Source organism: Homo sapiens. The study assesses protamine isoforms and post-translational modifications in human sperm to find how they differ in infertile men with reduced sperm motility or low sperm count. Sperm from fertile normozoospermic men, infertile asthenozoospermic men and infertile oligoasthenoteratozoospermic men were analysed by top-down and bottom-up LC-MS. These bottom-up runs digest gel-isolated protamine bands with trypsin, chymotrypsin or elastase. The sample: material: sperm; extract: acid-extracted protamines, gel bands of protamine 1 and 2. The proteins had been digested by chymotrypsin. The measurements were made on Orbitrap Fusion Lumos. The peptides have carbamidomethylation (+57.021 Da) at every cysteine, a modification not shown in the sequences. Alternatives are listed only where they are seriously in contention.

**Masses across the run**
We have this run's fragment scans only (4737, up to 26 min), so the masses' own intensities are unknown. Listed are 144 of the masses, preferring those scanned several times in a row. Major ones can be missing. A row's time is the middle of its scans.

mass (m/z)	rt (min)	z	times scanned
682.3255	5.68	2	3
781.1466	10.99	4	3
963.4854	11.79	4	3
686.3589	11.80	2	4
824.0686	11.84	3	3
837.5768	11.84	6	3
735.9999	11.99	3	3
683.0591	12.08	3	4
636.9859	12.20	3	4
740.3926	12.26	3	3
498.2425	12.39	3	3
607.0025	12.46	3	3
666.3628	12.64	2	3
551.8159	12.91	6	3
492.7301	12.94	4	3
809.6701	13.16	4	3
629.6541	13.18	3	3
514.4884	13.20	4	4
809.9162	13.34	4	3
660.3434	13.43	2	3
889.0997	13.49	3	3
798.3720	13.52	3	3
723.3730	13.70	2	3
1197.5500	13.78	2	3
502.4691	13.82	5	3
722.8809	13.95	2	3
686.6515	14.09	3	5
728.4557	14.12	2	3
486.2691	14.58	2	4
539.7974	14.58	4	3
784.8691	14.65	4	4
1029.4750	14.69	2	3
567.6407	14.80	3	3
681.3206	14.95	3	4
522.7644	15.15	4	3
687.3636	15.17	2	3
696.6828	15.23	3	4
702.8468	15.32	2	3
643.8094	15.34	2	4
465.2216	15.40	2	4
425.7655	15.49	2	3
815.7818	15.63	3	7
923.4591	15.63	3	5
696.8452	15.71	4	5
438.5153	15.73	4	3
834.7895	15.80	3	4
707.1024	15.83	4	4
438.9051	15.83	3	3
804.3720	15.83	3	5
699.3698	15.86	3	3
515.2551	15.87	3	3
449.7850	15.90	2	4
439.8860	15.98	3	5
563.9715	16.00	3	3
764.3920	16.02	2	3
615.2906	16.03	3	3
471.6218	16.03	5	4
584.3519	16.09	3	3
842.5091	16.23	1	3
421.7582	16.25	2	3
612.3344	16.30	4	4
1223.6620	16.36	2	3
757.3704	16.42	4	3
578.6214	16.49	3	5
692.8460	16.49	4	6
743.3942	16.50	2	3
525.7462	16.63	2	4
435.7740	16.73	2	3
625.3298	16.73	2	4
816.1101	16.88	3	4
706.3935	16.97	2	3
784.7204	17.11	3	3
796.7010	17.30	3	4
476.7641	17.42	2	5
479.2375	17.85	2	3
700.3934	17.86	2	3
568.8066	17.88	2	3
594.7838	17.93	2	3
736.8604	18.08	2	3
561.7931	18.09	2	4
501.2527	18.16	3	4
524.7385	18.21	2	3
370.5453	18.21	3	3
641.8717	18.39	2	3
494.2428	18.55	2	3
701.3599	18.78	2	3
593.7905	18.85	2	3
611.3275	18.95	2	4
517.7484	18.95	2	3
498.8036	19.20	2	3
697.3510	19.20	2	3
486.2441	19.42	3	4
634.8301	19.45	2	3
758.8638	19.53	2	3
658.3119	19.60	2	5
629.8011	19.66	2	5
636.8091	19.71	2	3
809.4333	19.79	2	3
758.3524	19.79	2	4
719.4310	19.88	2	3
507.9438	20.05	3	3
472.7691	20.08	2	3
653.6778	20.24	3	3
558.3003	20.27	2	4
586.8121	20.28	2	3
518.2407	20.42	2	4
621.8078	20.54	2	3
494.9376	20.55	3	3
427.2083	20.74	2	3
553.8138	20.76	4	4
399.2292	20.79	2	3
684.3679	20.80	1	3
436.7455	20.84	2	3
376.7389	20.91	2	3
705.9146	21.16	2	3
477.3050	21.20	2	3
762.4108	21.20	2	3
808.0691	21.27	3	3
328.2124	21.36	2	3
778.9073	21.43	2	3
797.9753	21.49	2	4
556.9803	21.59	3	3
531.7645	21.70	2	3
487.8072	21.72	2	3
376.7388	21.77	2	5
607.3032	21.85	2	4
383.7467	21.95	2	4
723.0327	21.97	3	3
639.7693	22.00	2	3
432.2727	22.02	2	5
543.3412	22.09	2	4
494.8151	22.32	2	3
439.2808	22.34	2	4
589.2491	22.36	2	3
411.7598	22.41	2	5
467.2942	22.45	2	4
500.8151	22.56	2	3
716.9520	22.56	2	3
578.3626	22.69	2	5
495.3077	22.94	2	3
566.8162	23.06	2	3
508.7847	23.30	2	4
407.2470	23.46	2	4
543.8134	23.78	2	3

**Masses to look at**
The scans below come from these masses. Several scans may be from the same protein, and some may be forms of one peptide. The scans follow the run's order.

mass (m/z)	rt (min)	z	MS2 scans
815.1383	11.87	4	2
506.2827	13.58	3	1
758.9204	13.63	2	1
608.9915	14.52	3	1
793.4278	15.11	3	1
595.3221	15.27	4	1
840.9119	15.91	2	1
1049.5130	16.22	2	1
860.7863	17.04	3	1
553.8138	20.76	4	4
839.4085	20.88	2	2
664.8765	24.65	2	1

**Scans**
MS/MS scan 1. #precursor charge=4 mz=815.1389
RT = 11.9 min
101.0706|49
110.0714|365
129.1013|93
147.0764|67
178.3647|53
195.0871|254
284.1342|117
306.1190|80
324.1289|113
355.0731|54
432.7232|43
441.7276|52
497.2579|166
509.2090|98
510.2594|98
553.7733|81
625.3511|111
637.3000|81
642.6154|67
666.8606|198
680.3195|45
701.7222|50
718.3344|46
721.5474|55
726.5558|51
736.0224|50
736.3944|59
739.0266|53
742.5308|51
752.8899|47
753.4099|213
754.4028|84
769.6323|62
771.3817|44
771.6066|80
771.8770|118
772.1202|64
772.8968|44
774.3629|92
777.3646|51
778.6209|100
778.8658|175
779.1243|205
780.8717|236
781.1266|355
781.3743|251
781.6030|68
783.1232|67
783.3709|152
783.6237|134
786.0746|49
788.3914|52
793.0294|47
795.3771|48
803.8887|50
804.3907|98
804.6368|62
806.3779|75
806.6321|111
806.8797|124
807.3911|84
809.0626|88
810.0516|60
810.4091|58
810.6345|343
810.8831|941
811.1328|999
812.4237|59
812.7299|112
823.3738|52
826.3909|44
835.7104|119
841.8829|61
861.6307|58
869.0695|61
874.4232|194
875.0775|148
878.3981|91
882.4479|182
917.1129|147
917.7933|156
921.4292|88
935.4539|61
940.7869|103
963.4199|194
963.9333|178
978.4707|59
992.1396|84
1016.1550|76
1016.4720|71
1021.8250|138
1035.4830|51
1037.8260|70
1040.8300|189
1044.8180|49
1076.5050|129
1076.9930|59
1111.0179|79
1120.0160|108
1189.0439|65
Proposed peptide: HGENAKGESGQSTNREQDLLSHEQKGRHQ [0.99]
Source protein: Semenogelin-1 (SEMG1, P04279)
Fragment ions:
- 101.0706: immonium Q
- 110.0714: immonium H
- 147.0764: y1
- 195.0871: b2
- 284.1342: y2
- 306.1190: b3-H2O
- 324.1289: b3
- 432.7232: y7-H2O^2
- 441.7276: y7^2
- 497.2579: y4
- 509.2090: b5
- 510.2594: y8^2
- 553.7733: y9^2
- 625.3511: y5
- 637.3000: b6
- 642.6154: b18^3
- 666.8606: y11^2
- 680.3195: b19^3
- 736.3944: y6-NH3
- 753.4099: y6
- 777.3646: b15^2
- 780.8717: y28^4
- 781.1266: y28^4 iso1
- 781.3743: y28^4 iso2
- 783.3709: y20^3
- 788.3914: y13^2
- 795.3771: a8
- 810.6345: prec-H2O^4
- 810.8831: prec-NH3^4
- 811.1328: prec-NH3^4 iso1
- 823.3738: b8
- 835.7104: b23^3
- 841.8829: b16^2
- 874.4232: y23^3
- 878.3981: b24^3
- 882.4479: y7
- 917.1129: y24^3
- 940.7869: y25^3
- 963.4199: b18^2
- 992.1396: b27^3
- 1021.8250: y27^3
- 1037.8260: b28^3
- 1040.8300: y28^3
- 1076.5050: b20^2
- 1111.0179: b21-H2O^2
- 1120.0160: b21^2

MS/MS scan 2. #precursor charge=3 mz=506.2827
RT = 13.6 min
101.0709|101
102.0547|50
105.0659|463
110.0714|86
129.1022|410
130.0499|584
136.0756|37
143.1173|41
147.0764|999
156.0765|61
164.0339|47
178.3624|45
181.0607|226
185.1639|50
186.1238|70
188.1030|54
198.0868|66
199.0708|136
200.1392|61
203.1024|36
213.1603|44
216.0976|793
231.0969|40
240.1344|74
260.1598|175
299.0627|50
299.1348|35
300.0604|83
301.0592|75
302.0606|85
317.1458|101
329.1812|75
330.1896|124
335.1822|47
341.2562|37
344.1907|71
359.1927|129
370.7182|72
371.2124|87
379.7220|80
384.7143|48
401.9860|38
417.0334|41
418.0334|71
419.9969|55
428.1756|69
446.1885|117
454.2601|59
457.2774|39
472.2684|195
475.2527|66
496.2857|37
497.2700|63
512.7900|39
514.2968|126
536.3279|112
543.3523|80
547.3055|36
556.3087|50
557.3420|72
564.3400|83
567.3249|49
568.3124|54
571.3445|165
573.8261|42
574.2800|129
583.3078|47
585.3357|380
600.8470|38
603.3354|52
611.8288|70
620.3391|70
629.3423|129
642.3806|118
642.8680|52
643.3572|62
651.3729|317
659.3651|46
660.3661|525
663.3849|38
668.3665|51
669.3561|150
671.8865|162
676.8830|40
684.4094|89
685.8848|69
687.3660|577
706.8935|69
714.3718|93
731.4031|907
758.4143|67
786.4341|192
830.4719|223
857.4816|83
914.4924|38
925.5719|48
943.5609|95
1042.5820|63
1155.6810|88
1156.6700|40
Proposed peptide: SQTEKLVAGKSQIQ [0.99]
Source protein: Semenogelin-1 (SEMG1, P04279)
Fragment ions:
- 101.0709: immonium Q
- 102.0547: immonium E
- 130.0499: y1-NH3
- 147.0764: y1
- 185.1639: int LV-CO
- 186.1238: int GK
- 188.1030: a2
- 198.0868: b2-H2O
- 199.0708: b2-NH3
- 203.1024: int TE-CO
- 213.1603: int LV
- 216.0976: b2
- 231.0969: int TE
- 260.1598: y2
- 299.1348: b3-H2O
- 317.1458: b3
- 329.1812: int SQI
- 335.1822: b6-H2O^2
- 341.2562: int KLV
- 344.1907: b6^2
- 359.1927: int TEK
- 384.7143: b7-H2O^2
- 428.1756: b4-H2O
- 446.1885: b4
- 457.2774: int KSQI
- 475.2527: y4
- 512.7900: b10-H2O^2
- 536.3279: y10^2
- 556.3087: b11-H2O^2
- 574.2800: b5
- 585.3357: y5-H2O
- 600.8470: y11^2
- 620.3391: b12-H2O^2
- 629.3423: b12^2
- 651.3729: y12^2
- 660.3661: y6
- 669.3561: b6-H2O
- 676.8830: b13-H2O^2
- 685.8848: b13^2
- 687.3660: b6
- 706.8935: y13-NH3^2
- 714.3718: y7-NH3
- 731.4031: y7
- 786.4341: b7
- 830.4719: y8
- 914.4924: b9
- 943.5609: y9
- 1042.5820: b10

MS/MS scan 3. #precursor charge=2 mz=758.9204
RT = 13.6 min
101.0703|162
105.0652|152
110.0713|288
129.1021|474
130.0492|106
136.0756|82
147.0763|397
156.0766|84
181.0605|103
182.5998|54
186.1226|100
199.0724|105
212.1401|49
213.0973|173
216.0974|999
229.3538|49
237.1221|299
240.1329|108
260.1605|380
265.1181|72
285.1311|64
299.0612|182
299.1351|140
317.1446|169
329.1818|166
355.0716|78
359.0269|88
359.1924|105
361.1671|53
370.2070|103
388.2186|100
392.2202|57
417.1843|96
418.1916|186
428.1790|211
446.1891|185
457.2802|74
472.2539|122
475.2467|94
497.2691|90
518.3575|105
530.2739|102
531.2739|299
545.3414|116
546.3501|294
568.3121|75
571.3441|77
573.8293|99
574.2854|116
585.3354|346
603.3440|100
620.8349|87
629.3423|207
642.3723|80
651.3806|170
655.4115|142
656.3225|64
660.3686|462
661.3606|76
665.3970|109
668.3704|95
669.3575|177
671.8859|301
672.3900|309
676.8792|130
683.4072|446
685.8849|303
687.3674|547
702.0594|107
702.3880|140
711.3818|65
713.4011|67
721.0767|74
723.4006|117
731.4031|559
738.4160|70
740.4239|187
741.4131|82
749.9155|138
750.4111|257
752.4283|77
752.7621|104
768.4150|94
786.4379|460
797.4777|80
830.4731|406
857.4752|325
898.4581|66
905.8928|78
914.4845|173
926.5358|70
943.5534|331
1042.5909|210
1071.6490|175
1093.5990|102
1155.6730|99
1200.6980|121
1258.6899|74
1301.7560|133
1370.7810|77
The same neutral mass as scan 2, at another charge and at about the same time. Recurring here: scan 2's y1, y2, y4, y6, y7, y8, y9 and y12^2.
Proposed peptide: SQTEKLVAGKSQIQ [0.99]
Source protein: Semenogelin-1 (SEMG1, P04279)
Fragment ions:
- 101.0703: immonium Q
- 130.0492: y1-NH3
- 147.0763: y1
- 186.1226: int GK
- 199.0724: b2-NH3
- 216.0974: b2
- 260.1605: y2
- 299.1351: b3-H2O
- 317.1446: b3
- 329.1818: int SQI
- 359.1924: int TEK
- 370.2070: y3-H2O
- 388.2186: y3
- 418.1916: a4
- 428.1790: b4-H2O
- 446.1891: b4
- 457.2802: int KSQI
- 475.2467: y4
- 574.2854: b5
- 585.3354: y5-H2O
- 603.3440: y5
- 620.8349: b12-NH3^2
- 629.3423: b12^2
- 642.3723: y12-H2O^2
- 651.3806: y12^2
- 660.3686: y6
- 669.3575: b6-H2O
- 676.8792: b13-H2O^2
- 685.8849: b13^2
- 687.3674: b6
- 713.4011: y7-H2O
- 731.4031: y7
- 749.9155: prec-H2O^2
- 750.4111: prec-NH3^2
- 768.4150: b7-H2O
- 786.4379: b7
- 830.4731: y8
- 857.4752: b8
- 914.4845: b9
- 926.5358: y9-NH3
- 943.5534: y9
- 1042.5909: b10
- 1071.6490: y10
- 1200.6980: y11
- 1301.7560: y12
- 1370.7810: b13

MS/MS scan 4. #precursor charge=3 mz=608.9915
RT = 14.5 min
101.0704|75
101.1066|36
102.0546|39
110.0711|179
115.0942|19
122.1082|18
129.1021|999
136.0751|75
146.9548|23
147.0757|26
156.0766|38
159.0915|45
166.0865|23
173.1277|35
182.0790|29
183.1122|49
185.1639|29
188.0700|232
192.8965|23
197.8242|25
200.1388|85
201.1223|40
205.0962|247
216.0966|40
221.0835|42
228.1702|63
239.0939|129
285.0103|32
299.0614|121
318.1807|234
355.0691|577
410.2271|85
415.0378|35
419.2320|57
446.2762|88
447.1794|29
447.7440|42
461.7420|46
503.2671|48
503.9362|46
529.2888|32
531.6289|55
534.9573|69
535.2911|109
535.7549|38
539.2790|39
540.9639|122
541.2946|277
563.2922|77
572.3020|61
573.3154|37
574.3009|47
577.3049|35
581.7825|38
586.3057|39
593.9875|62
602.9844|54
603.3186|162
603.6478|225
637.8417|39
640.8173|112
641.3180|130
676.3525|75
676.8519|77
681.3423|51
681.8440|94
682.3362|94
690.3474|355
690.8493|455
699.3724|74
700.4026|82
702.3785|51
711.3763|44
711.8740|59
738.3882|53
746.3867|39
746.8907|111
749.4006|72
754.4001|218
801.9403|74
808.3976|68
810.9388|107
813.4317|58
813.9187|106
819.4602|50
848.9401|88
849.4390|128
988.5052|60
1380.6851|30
Proposed peptide: KAETAAKHGEEQVKIW [0.99]
Source protein: Phosphoglycerate mutase 2 (PGAM2, P15259)
Fragment ions:
- 101.0704: immonium Q
- 101.1066: a1
- 102.0546: immonium E
- 110.0711: immonium H
- 159.0915: immonium W
- 183.1122: b2-NH3
- 200.1388: b2
- 205.0962: y1
- 318.1807: y2
- 410.2271: b8-H2O^2
- 419.2320: b8^2
- 446.2762: y3
- 447.7440: b9^2
- 503.2671: b10-H2O^2
- 563.2922: y9^2
- 572.3020: b6
- 602.9844: prec-H2O^3
- 603.3186: prec-NH3^3
- 603.6478: prec-NH3^3 iso1
- 640.8173: b12^2
- 641.3180: b12^2 iso1
- 681.3423: b13-H2O^2
- 681.8440: b13-NH3^2
- 690.3474: b13^2
- 690.8493: b13^2 iso1
- 700.4026: b7
- 754.4001: b14^2
- 801.9403: b15-H2O^2
- 810.9388: b15^2
- 813.4317: y14^2
- 819.4602: b8-H2O
- 848.9401: y15^2
- 849.4390: y15^2 iso1
- 988.5052: y8

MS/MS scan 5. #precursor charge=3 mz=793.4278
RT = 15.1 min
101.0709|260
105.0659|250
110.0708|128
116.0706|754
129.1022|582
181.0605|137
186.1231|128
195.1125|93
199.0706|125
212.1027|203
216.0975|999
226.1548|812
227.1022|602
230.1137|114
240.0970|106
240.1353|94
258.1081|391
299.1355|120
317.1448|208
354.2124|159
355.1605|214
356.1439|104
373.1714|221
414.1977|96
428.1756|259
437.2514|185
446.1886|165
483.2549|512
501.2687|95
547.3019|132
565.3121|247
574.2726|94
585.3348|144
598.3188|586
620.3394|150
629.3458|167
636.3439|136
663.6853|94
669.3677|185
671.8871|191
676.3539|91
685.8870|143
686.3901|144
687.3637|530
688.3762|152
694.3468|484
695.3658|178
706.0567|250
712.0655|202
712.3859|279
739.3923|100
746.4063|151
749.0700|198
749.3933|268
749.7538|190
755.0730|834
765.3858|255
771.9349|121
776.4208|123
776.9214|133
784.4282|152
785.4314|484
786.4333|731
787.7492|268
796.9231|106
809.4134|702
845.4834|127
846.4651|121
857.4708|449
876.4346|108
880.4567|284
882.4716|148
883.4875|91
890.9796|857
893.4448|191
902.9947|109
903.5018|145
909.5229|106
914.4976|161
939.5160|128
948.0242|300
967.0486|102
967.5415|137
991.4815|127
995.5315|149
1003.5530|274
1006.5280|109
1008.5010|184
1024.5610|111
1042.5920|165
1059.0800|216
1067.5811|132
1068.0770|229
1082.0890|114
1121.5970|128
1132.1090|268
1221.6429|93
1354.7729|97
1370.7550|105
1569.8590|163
Compared with scan 2, the neutral mass is about 861.44 Da heavier. The peaks in common include scan 2's b4, b5, b6, b7, b9, b10, b12^2 and b13^2. Shifted by that mass, divided by the ion's charge: scan 2's y1 to 1008.5010 (y9 here), y2 to 1121.5970 (y10 here), y10^2 to 967.0486 (y18^2 here), y12^2 to 1082.0890 (y20^2 here).
Proposed peptide: SQTEKLVAGKSQIQAPNPKQEP [0.99]
Source protein: Semenogelin-1 (SEMG1, P04279)
Fragment ions:
- 101.0709: immonium Q
- 116.0706: y1
- 186.1231: int GK
- 199.0706: b2-NH3
- 212.1027: int PN
- 216.0975: b2
- 226.1548: int PK
- 227.1022: y2-H2O
- 230.1137: int QT
- 240.0970: int QE-H2O
- 258.1081: int QE
- 299.1355: b3-H2O
- 317.1448: b3
- 354.2124: int PKQ
- 355.1605: y3-H2O
- 356.1439: y3-NH3
- 373.1714: y3
- 428.1756: b4-H2O
- 437.2514: int PNPK
- 446.1886: b4
- 483.2549: y4-H2O
- 501.2687: y4
- 565.3121: b11^2
- 574.2726: b5
- 598.3188: y5
- 620.3394: b12-H2O^2
- 629.3458: b12^2
- 669.3677: b6-H2O
- 685.8870: b13^2
- 686.3901: b13^2 iso1
- 687.3637: b6
- 694.3468: y6-H2O
- 776.4208: b15-H2O^2
- 776.9214: b15-NH3^2
- 785.4314: b15^2
- 786.4333: b7
- 787.7492: prec-NH3^3
- 796.9231: y15^2
- 809.4134: y7
- 846.4651: y16^2
- 857.4708: b8
- 880.4567: y8
- 882.4716: b17-NH3^2
- 890.9796: b17^2
- 902.9947: y17^2
- 903.5018: y17^2 iso1
- 914.4976: b9
- 939.5160: b18^2
- 967.0486: y18^2
- 991.4815: y9-NH3
- 1003.5530: b19^2
- 1008.5010: y9
- 1024.5610: b10-H2O
- 1042.5920: b10
- 1059.0800: b20-NH3^2
- 1067.5811: b20^2
- 1068.0770: b20^2 iso1
- 1082.0890: y20^2
- 1121.5970: y10
- 1132.1090: b21^2
- 1370.7550: b13
- 1569.8590: b15

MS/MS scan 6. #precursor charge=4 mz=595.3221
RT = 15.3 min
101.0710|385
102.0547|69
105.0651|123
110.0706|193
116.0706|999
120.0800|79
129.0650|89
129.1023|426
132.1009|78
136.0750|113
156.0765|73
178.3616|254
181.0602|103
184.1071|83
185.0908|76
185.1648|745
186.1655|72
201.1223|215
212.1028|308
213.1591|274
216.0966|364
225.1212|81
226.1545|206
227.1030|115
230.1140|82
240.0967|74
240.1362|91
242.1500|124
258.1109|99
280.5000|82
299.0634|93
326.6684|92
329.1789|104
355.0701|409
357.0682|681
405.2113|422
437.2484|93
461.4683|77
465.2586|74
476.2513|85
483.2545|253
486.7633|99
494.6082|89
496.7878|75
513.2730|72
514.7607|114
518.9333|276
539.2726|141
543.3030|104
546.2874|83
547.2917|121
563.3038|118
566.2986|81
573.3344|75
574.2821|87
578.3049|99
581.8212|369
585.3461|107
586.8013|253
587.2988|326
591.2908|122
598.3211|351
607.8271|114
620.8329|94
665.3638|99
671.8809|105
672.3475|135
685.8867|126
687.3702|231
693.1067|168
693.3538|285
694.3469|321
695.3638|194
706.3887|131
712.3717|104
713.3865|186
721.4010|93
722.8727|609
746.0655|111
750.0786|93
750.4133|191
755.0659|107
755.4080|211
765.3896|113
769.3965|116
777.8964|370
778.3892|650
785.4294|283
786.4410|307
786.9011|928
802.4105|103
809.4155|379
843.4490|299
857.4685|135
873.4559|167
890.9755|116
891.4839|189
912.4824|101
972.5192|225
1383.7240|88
Same neutral mass as scan 5, at another charge and at about the same time. The peaks in common include that scan's b7, b8, b13^2, b15^2, b17^2, y1, y5 and y7.
Proposed peptide: SQTEKLVAGKSQIQAPNPKQEP [0.90]
Source protein: Semenogelin-1 (SEMG1, P04279)
Fragment ions:
- 101.0710: immonium Q
- 102.0547: immonium E
- 116.0706: y1
- 216.0966: b2
- 227.1030: y2-H2O
- 405.2113: y7^2
- 437.2484: int PNPK
- 483.2545: y4-H2O
- 546.2874: a5
- 574.2821: b5
- 598.3211: y5
- 620.8329: b12-NH3^2
- 685.8867: b13^2
- 687.3702: b6
- 694.3469: y6-H2O
- 712.3717: y6
- 755.0659: b21^3
- 769.3965: b7-NH3
- 785.4294: b15^2
- 786.4410: b7
- 809.4155: y7
- 857.4685: b8
- 890.9755: b17^2
- 891.4839: b17^2 iso1

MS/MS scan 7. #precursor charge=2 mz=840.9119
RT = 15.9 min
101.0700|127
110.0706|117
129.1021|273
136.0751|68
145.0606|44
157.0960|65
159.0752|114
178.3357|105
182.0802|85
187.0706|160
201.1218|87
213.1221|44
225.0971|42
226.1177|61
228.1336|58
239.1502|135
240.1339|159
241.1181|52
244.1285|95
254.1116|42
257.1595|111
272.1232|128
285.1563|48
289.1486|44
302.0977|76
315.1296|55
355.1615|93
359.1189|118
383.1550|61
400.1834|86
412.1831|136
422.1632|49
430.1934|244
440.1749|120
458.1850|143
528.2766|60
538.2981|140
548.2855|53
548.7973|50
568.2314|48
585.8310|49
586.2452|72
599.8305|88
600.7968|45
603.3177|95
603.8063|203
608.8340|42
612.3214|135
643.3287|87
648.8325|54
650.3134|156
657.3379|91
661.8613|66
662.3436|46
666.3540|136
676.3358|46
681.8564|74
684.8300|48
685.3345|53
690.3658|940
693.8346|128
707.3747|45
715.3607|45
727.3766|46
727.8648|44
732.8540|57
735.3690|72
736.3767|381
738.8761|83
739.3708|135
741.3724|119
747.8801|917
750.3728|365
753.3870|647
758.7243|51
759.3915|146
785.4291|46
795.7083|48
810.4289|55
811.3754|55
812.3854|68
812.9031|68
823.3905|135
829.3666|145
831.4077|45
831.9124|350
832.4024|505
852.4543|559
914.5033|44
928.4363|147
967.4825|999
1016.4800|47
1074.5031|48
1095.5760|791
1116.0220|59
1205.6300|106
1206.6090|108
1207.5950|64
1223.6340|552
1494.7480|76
Proposed peptide: GEN(deam)GVQKDVSQRSIY [0.99]
Source protein: Semenogelin-1 (SEMG1, P04279)
Fragment ions:
- 101.0700: immonium Q
- 129.1021: int GV-CO
- 136.0751: immonium Y
- 157.0960: int GV
- 159.0752: a2
- 182.0802: y1
- 187.0706: b2
- 201.1218: int SI
- 228.1336: int VQ
- 244.1285: int KD
- 257.1595: int QK
- 272.1232: int N(deam)GV
- 285.1563: int GVQ
- 302.0977: b3
- 359.1189: b4
- 400.1834: int N(deam)GVQ
- 430.1934: a5
- 440.1749: b5-H2O
- 458.1850: b5
- 538.2981: y4
- 568.2314: b6-H2O
- 586.2452: b6
- 603.3177: y10-H2O^2
- 603.8063: y10-NH3^2
- 612.3214: y10^2
- 650.3134: b12^2
- 661.8613: y11^2
- 666.3540: y5
- 681.8564: y12-NH3^2
- 684.8300: b13-H2O^2
- 685.3345: b13-H2O^2 iso1
- 690.3658: y12^2
- 693.8346: b13^2
- 735.3690: y6-H2O
- 738.8761: y13-H2O^2
- 739.3708: y13-NH3^2
- 741.3724: b14-H2O^2
- 747.8801: y13^2
- 750.3728: b14^2
- 753.3870: y6
- 829.3666: b8
- 831.9124: prec-H2O^2
- 832.4024: prec-NH3^2
- 852.4543: y7
- 928.4363: b9
- 967.4825: y8
- 1095.5760: y9
- 1205.6300: y10-H2O
- 1206.6090: y10-NH3
- 1223.6340: y10
- 1494.7480: y13

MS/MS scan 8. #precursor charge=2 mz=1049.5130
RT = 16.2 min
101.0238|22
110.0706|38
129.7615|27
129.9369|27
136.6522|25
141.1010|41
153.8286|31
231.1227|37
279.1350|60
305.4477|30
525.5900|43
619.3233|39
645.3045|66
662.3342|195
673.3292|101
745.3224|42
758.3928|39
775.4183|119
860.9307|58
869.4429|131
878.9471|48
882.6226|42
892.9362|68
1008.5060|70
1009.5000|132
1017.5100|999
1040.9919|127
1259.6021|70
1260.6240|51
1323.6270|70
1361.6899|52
Proposed peptide: RRSFDIPPPPM(ox)DEKHPY [0.75]
Source protein: Phosphoglycerate mutase 2 (PGAM2, P15259), if the peptide is right
Fragment ions:
- 110.0706: immonium H
- 279.1350: y2
- 645.3045: b5-NH3
- 662.3342: b5
- 673.3292: y5
- 758.3928: b6-NH3
- 775.4183: b6
- 1017.5100: prec-CH4SO^2
- 1040.9919: prec-NH3^2
- 1259.6021: y11-CH4SO
- 1361.6899: b12-CH4SO

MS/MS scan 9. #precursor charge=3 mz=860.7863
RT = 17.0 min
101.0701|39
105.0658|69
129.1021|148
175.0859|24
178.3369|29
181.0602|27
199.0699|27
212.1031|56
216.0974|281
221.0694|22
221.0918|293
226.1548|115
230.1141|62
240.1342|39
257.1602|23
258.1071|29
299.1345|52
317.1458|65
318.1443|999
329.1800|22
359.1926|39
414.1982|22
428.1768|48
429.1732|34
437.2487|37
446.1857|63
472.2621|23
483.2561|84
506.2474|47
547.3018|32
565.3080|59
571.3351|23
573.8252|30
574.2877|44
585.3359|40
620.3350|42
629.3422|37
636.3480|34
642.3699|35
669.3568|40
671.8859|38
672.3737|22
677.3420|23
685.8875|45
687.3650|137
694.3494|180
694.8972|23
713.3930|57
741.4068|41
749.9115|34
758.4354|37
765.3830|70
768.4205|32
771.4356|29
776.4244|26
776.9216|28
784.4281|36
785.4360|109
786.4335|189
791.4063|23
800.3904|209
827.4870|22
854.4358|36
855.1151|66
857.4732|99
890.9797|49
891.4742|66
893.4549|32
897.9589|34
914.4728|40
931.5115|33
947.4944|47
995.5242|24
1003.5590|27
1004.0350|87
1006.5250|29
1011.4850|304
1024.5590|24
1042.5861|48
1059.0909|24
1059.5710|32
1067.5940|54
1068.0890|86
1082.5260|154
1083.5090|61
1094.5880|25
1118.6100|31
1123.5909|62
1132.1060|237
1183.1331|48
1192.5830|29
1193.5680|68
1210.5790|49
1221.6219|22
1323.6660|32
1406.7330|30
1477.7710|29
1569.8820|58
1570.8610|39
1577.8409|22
Compared with scan 5, the neutral mass is about 202.08 Da heavier. The peaks in common include that scan's b11^2, b12^2, b13^2, b15^2, b17^2, b19^2, b20^2 and b21^2. Moved by the same mass: scan 5's y1 to 318.1443 (y2 here), y5 to 800.3904 (y6 here), y7 to 1011.4850 (y8 here), y8 to 1082.5260 (y9 here), y9 to 1210.5790 (y10 here).
Proposed peptide: SQTEKLVAGKSQIQAPNPKQEPW(ox) [0.90]
Source protein: Semenogelin-1 (SEMG1, P04279)
Fragment ions:
- 101.0701: immonium Q
- 199.0699: b2-NH3
- 212.1031: int PN
- 216.0974: b2
- 221.0918: y1
- 226.1548: int PK
- 230.1141: int QT
- 257.1602: int KQ
- 258.1071: int QE
- 299.1345: b3-H2O
- 317.1458: b3
- 318.1443: y2
- 329.1800: int SQI
- 359.1926: int TEK
- 428.1768: b4-H2O
- 429.1732: y3-H2O
- 437.2487: int PNPK
- 446.1857: b4
- 483.2561: int PKQE
- 506.2474: y8^2
- 565.3080: b11^2
- 574.2877: b5
- 620.3350: b12-H2O^2
- 629.3422: b12^2
- 669.3568: b6-H2O
- 685.8875: b13^2
- 687.3650: b6
- 694.3494: int PNPKQE
- 741.4068: b14-NH3^2
- 749.9115: b14^2
- 758.4354: a7
- 768.4205: b7-H2O
- 776.4244: b15-H2O^2
- 776.9216: b15-NH3^2
- 785.4360: b15^2
- 786.4335: b7
- 800.3904: y6
- 855.1151: prec-NH3^3
- 857.4732: b8
- 890.9797: b17^2
- 891.4742: b17^2 iso1
- 897.9589: y16^2
- 947.4944: y17^2
- 995.5242: y18-NH3^2
- 1003.5590: b19^2
- 1004.0350: y18^2
- 1011.4850: y8
- 1042.5861: b10
- 1059.5710: y19-NH3^2
- 1067.5940: b20^2
- 1068.0890: y19^2
- 1082.5260: y9
- 1123.5909: b21-NH3^2
- 1132.1060: b21^2
- 1183.1331: y21^2
- 1192.5830: y10-H2O
- 1193.5680: y10-NH3
- 1210.5790: y10
- 1323.6660: y11

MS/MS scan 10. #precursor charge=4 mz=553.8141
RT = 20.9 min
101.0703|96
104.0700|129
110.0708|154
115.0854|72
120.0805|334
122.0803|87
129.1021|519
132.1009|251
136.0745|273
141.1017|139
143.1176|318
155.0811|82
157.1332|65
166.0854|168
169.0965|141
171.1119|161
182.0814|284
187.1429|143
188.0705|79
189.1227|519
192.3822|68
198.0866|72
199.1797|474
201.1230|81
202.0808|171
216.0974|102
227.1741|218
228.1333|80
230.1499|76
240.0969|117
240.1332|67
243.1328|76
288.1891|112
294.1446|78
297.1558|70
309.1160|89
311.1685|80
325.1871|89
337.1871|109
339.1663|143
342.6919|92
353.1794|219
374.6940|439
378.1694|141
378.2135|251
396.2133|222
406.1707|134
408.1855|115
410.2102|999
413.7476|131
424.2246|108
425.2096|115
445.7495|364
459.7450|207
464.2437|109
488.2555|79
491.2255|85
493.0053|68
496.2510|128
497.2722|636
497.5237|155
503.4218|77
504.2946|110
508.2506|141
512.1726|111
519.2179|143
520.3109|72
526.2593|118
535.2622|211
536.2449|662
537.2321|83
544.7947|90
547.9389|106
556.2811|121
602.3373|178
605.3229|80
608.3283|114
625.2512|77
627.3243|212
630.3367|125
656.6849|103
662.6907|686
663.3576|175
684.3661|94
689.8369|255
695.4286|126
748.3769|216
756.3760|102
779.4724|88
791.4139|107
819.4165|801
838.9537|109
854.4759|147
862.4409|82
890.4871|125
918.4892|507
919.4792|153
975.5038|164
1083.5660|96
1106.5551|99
Proposed peptide: ALRYPM(ox)AVGLNKGHKVTKNV [0.80] or ALRYP(ox)MAVGLNKGHKVTKNV [0.05]
Source protein: Large ribosomal subunit protein eL36 (RPL36, Q9Y3U8)
Fragment ions under the best match:
- 110.0708: immonium H
- 136.0745: immonium Y
- 157.1332: a2
- 228.1333: int AVG
- 230.1499: y6^3
- 374.6940: b6^2
- 410.2102: b7^2
- 459.7450: b8^2
- 488.2555: b9^2
- 504.2946: b4
- 544.7947: b10^2
- 748.3769: b6
- 819.4165: b7
- 890.4871: a8
- 918.4892: b8
- 975.5038: b9

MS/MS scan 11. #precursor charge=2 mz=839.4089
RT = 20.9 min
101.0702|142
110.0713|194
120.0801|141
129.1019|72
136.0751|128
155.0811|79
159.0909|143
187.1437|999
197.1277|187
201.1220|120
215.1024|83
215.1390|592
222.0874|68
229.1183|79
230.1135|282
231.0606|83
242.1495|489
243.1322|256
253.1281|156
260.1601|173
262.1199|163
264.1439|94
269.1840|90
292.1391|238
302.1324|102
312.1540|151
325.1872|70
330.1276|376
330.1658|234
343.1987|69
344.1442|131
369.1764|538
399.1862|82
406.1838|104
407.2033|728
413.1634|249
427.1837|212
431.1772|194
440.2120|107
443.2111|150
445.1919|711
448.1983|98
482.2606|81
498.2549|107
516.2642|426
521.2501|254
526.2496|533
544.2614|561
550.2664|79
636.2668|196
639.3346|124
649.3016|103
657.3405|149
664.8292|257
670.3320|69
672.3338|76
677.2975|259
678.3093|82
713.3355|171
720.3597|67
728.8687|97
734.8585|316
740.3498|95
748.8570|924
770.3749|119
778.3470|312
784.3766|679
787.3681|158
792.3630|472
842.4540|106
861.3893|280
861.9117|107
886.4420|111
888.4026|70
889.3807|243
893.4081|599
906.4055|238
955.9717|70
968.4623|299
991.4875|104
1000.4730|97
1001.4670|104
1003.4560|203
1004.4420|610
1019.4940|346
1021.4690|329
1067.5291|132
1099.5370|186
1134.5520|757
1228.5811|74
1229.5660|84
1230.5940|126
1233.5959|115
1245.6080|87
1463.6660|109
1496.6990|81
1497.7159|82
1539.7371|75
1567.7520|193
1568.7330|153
Proposed peptide: TLDDVIQTGVDNPGHP [0.99]
Source protein: Creatine kinase B-type (CKB, P12277)
Fragment ions:
- 101.0702: immonium Q
- 110.0713: immonium H
- 155.0811: int PG
- 187.1437: a2
- 197.1277: b2-H2O
- 201.1220: int LD-CO
- 215.1024: int DV
- 215.1390: b2
- 229.1183: int LD
- 230.1135: int QT
- 231.0606: int DD
- 242.1495: int IQ
- 253.1281: y2
- 292.1391: y3-H2O
- 312.1540: b3-H2O
- 325.1872: int IQT-H2O
- 330.1276: int DDV
- 330.1658: b3
- 343.1987: int IQT
- 344.1442: int LDD
- 406.1838: int NPGH
- 407.2033: y4
- 427.1837: b4-H2O
- 443.2111: int LDDV
- 445.1919: b4
- 516.2642: a5
- 521.2501: y5
- 526.2496: b5-H2O
- 544.2614: b5
- 636.2668: y6
- 639.3346: b6-H2O
- 657.3405: b6
- 792.3630: y8
- 886.4420: b8
- 893.4081: y9
- 1003.4560: y10-H2O
- 1004.4420: y10-NH3
- 1021.4690: y10
- 1134.5520: y11
- 1463.6660: y14

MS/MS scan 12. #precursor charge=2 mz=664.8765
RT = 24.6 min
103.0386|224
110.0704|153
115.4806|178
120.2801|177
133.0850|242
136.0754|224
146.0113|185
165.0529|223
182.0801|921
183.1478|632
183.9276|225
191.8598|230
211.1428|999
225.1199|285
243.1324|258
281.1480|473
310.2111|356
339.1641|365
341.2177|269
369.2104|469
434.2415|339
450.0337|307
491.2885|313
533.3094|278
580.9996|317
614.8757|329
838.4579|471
Proposed peptide: ELNLPTGIPIVY [0.90]
Source protein: Phosphoglycerate mutase 2 (PGAM2, P15259) (or a close relative)
Fragment ions:
- 136.0754: immonium Y
- 182.0801: y1
- 225.1199: b2-H2O
- 243.1324: b2
- 281.1480: y2
- 310.2111: int PIV
- 339.1641: b3-H2O
- 341.2177: int LNL
- 369.2104: int LPTG
- 491.2885: y4
- 838.4579: b8

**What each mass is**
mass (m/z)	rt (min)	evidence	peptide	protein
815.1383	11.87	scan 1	HGENAKGESGQSTNREQDLLSHEQKGRHQ	SEMG1
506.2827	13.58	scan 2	SQTEKLVAGKSQIQ	SEMG1
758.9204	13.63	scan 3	SQTEKLVAGKSQIQ	SEMG1
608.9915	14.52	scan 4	KAETAAKHGEEQVKIW	PGAM2
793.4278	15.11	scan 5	SQTEKLVAGKSQIQAPNPKQEP	SEMG1
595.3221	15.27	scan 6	SQTEKLVAGKSQIQAPNPKQEP	SEMG1
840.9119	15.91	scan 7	GEN(deam)GVQKDVSQRSIY	SEMG1
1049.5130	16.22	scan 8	RRSFDIPPPPM(ox)DEKHPY (uncertain)	PGAM2, if the peptide is right
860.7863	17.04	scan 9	SQTEKLVAGKSQIQAPNPKQEPW(ox)	SEMG1
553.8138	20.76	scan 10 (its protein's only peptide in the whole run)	ALRYPM(ox)AVGLNKGHKVTKNV (site uncertain)	RPL36 (rests on one peptide)
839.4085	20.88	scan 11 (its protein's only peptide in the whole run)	TLDDVIQTGVDNPGHP	CKB (rests on one peptide)
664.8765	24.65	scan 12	ELNLPTGIPIVY	PGAM2 (or a close relative)

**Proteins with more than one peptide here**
- Scans 1, 2, 3, 5, 6, 7 and 9: 5 peptides of Semenogelin-1 (SEMG1, P04279). These scans cover residues 361-427 of its 462 residues.
- Scans 4 and 12: 2 peptides of Phosphoglycerate mutase 2 (PGAM2, P15259). These scans cover residues 100-115 and 207-218 of its 253 residues. 1 of the peptides could also come from a close relative. Scan 8 may belong here too.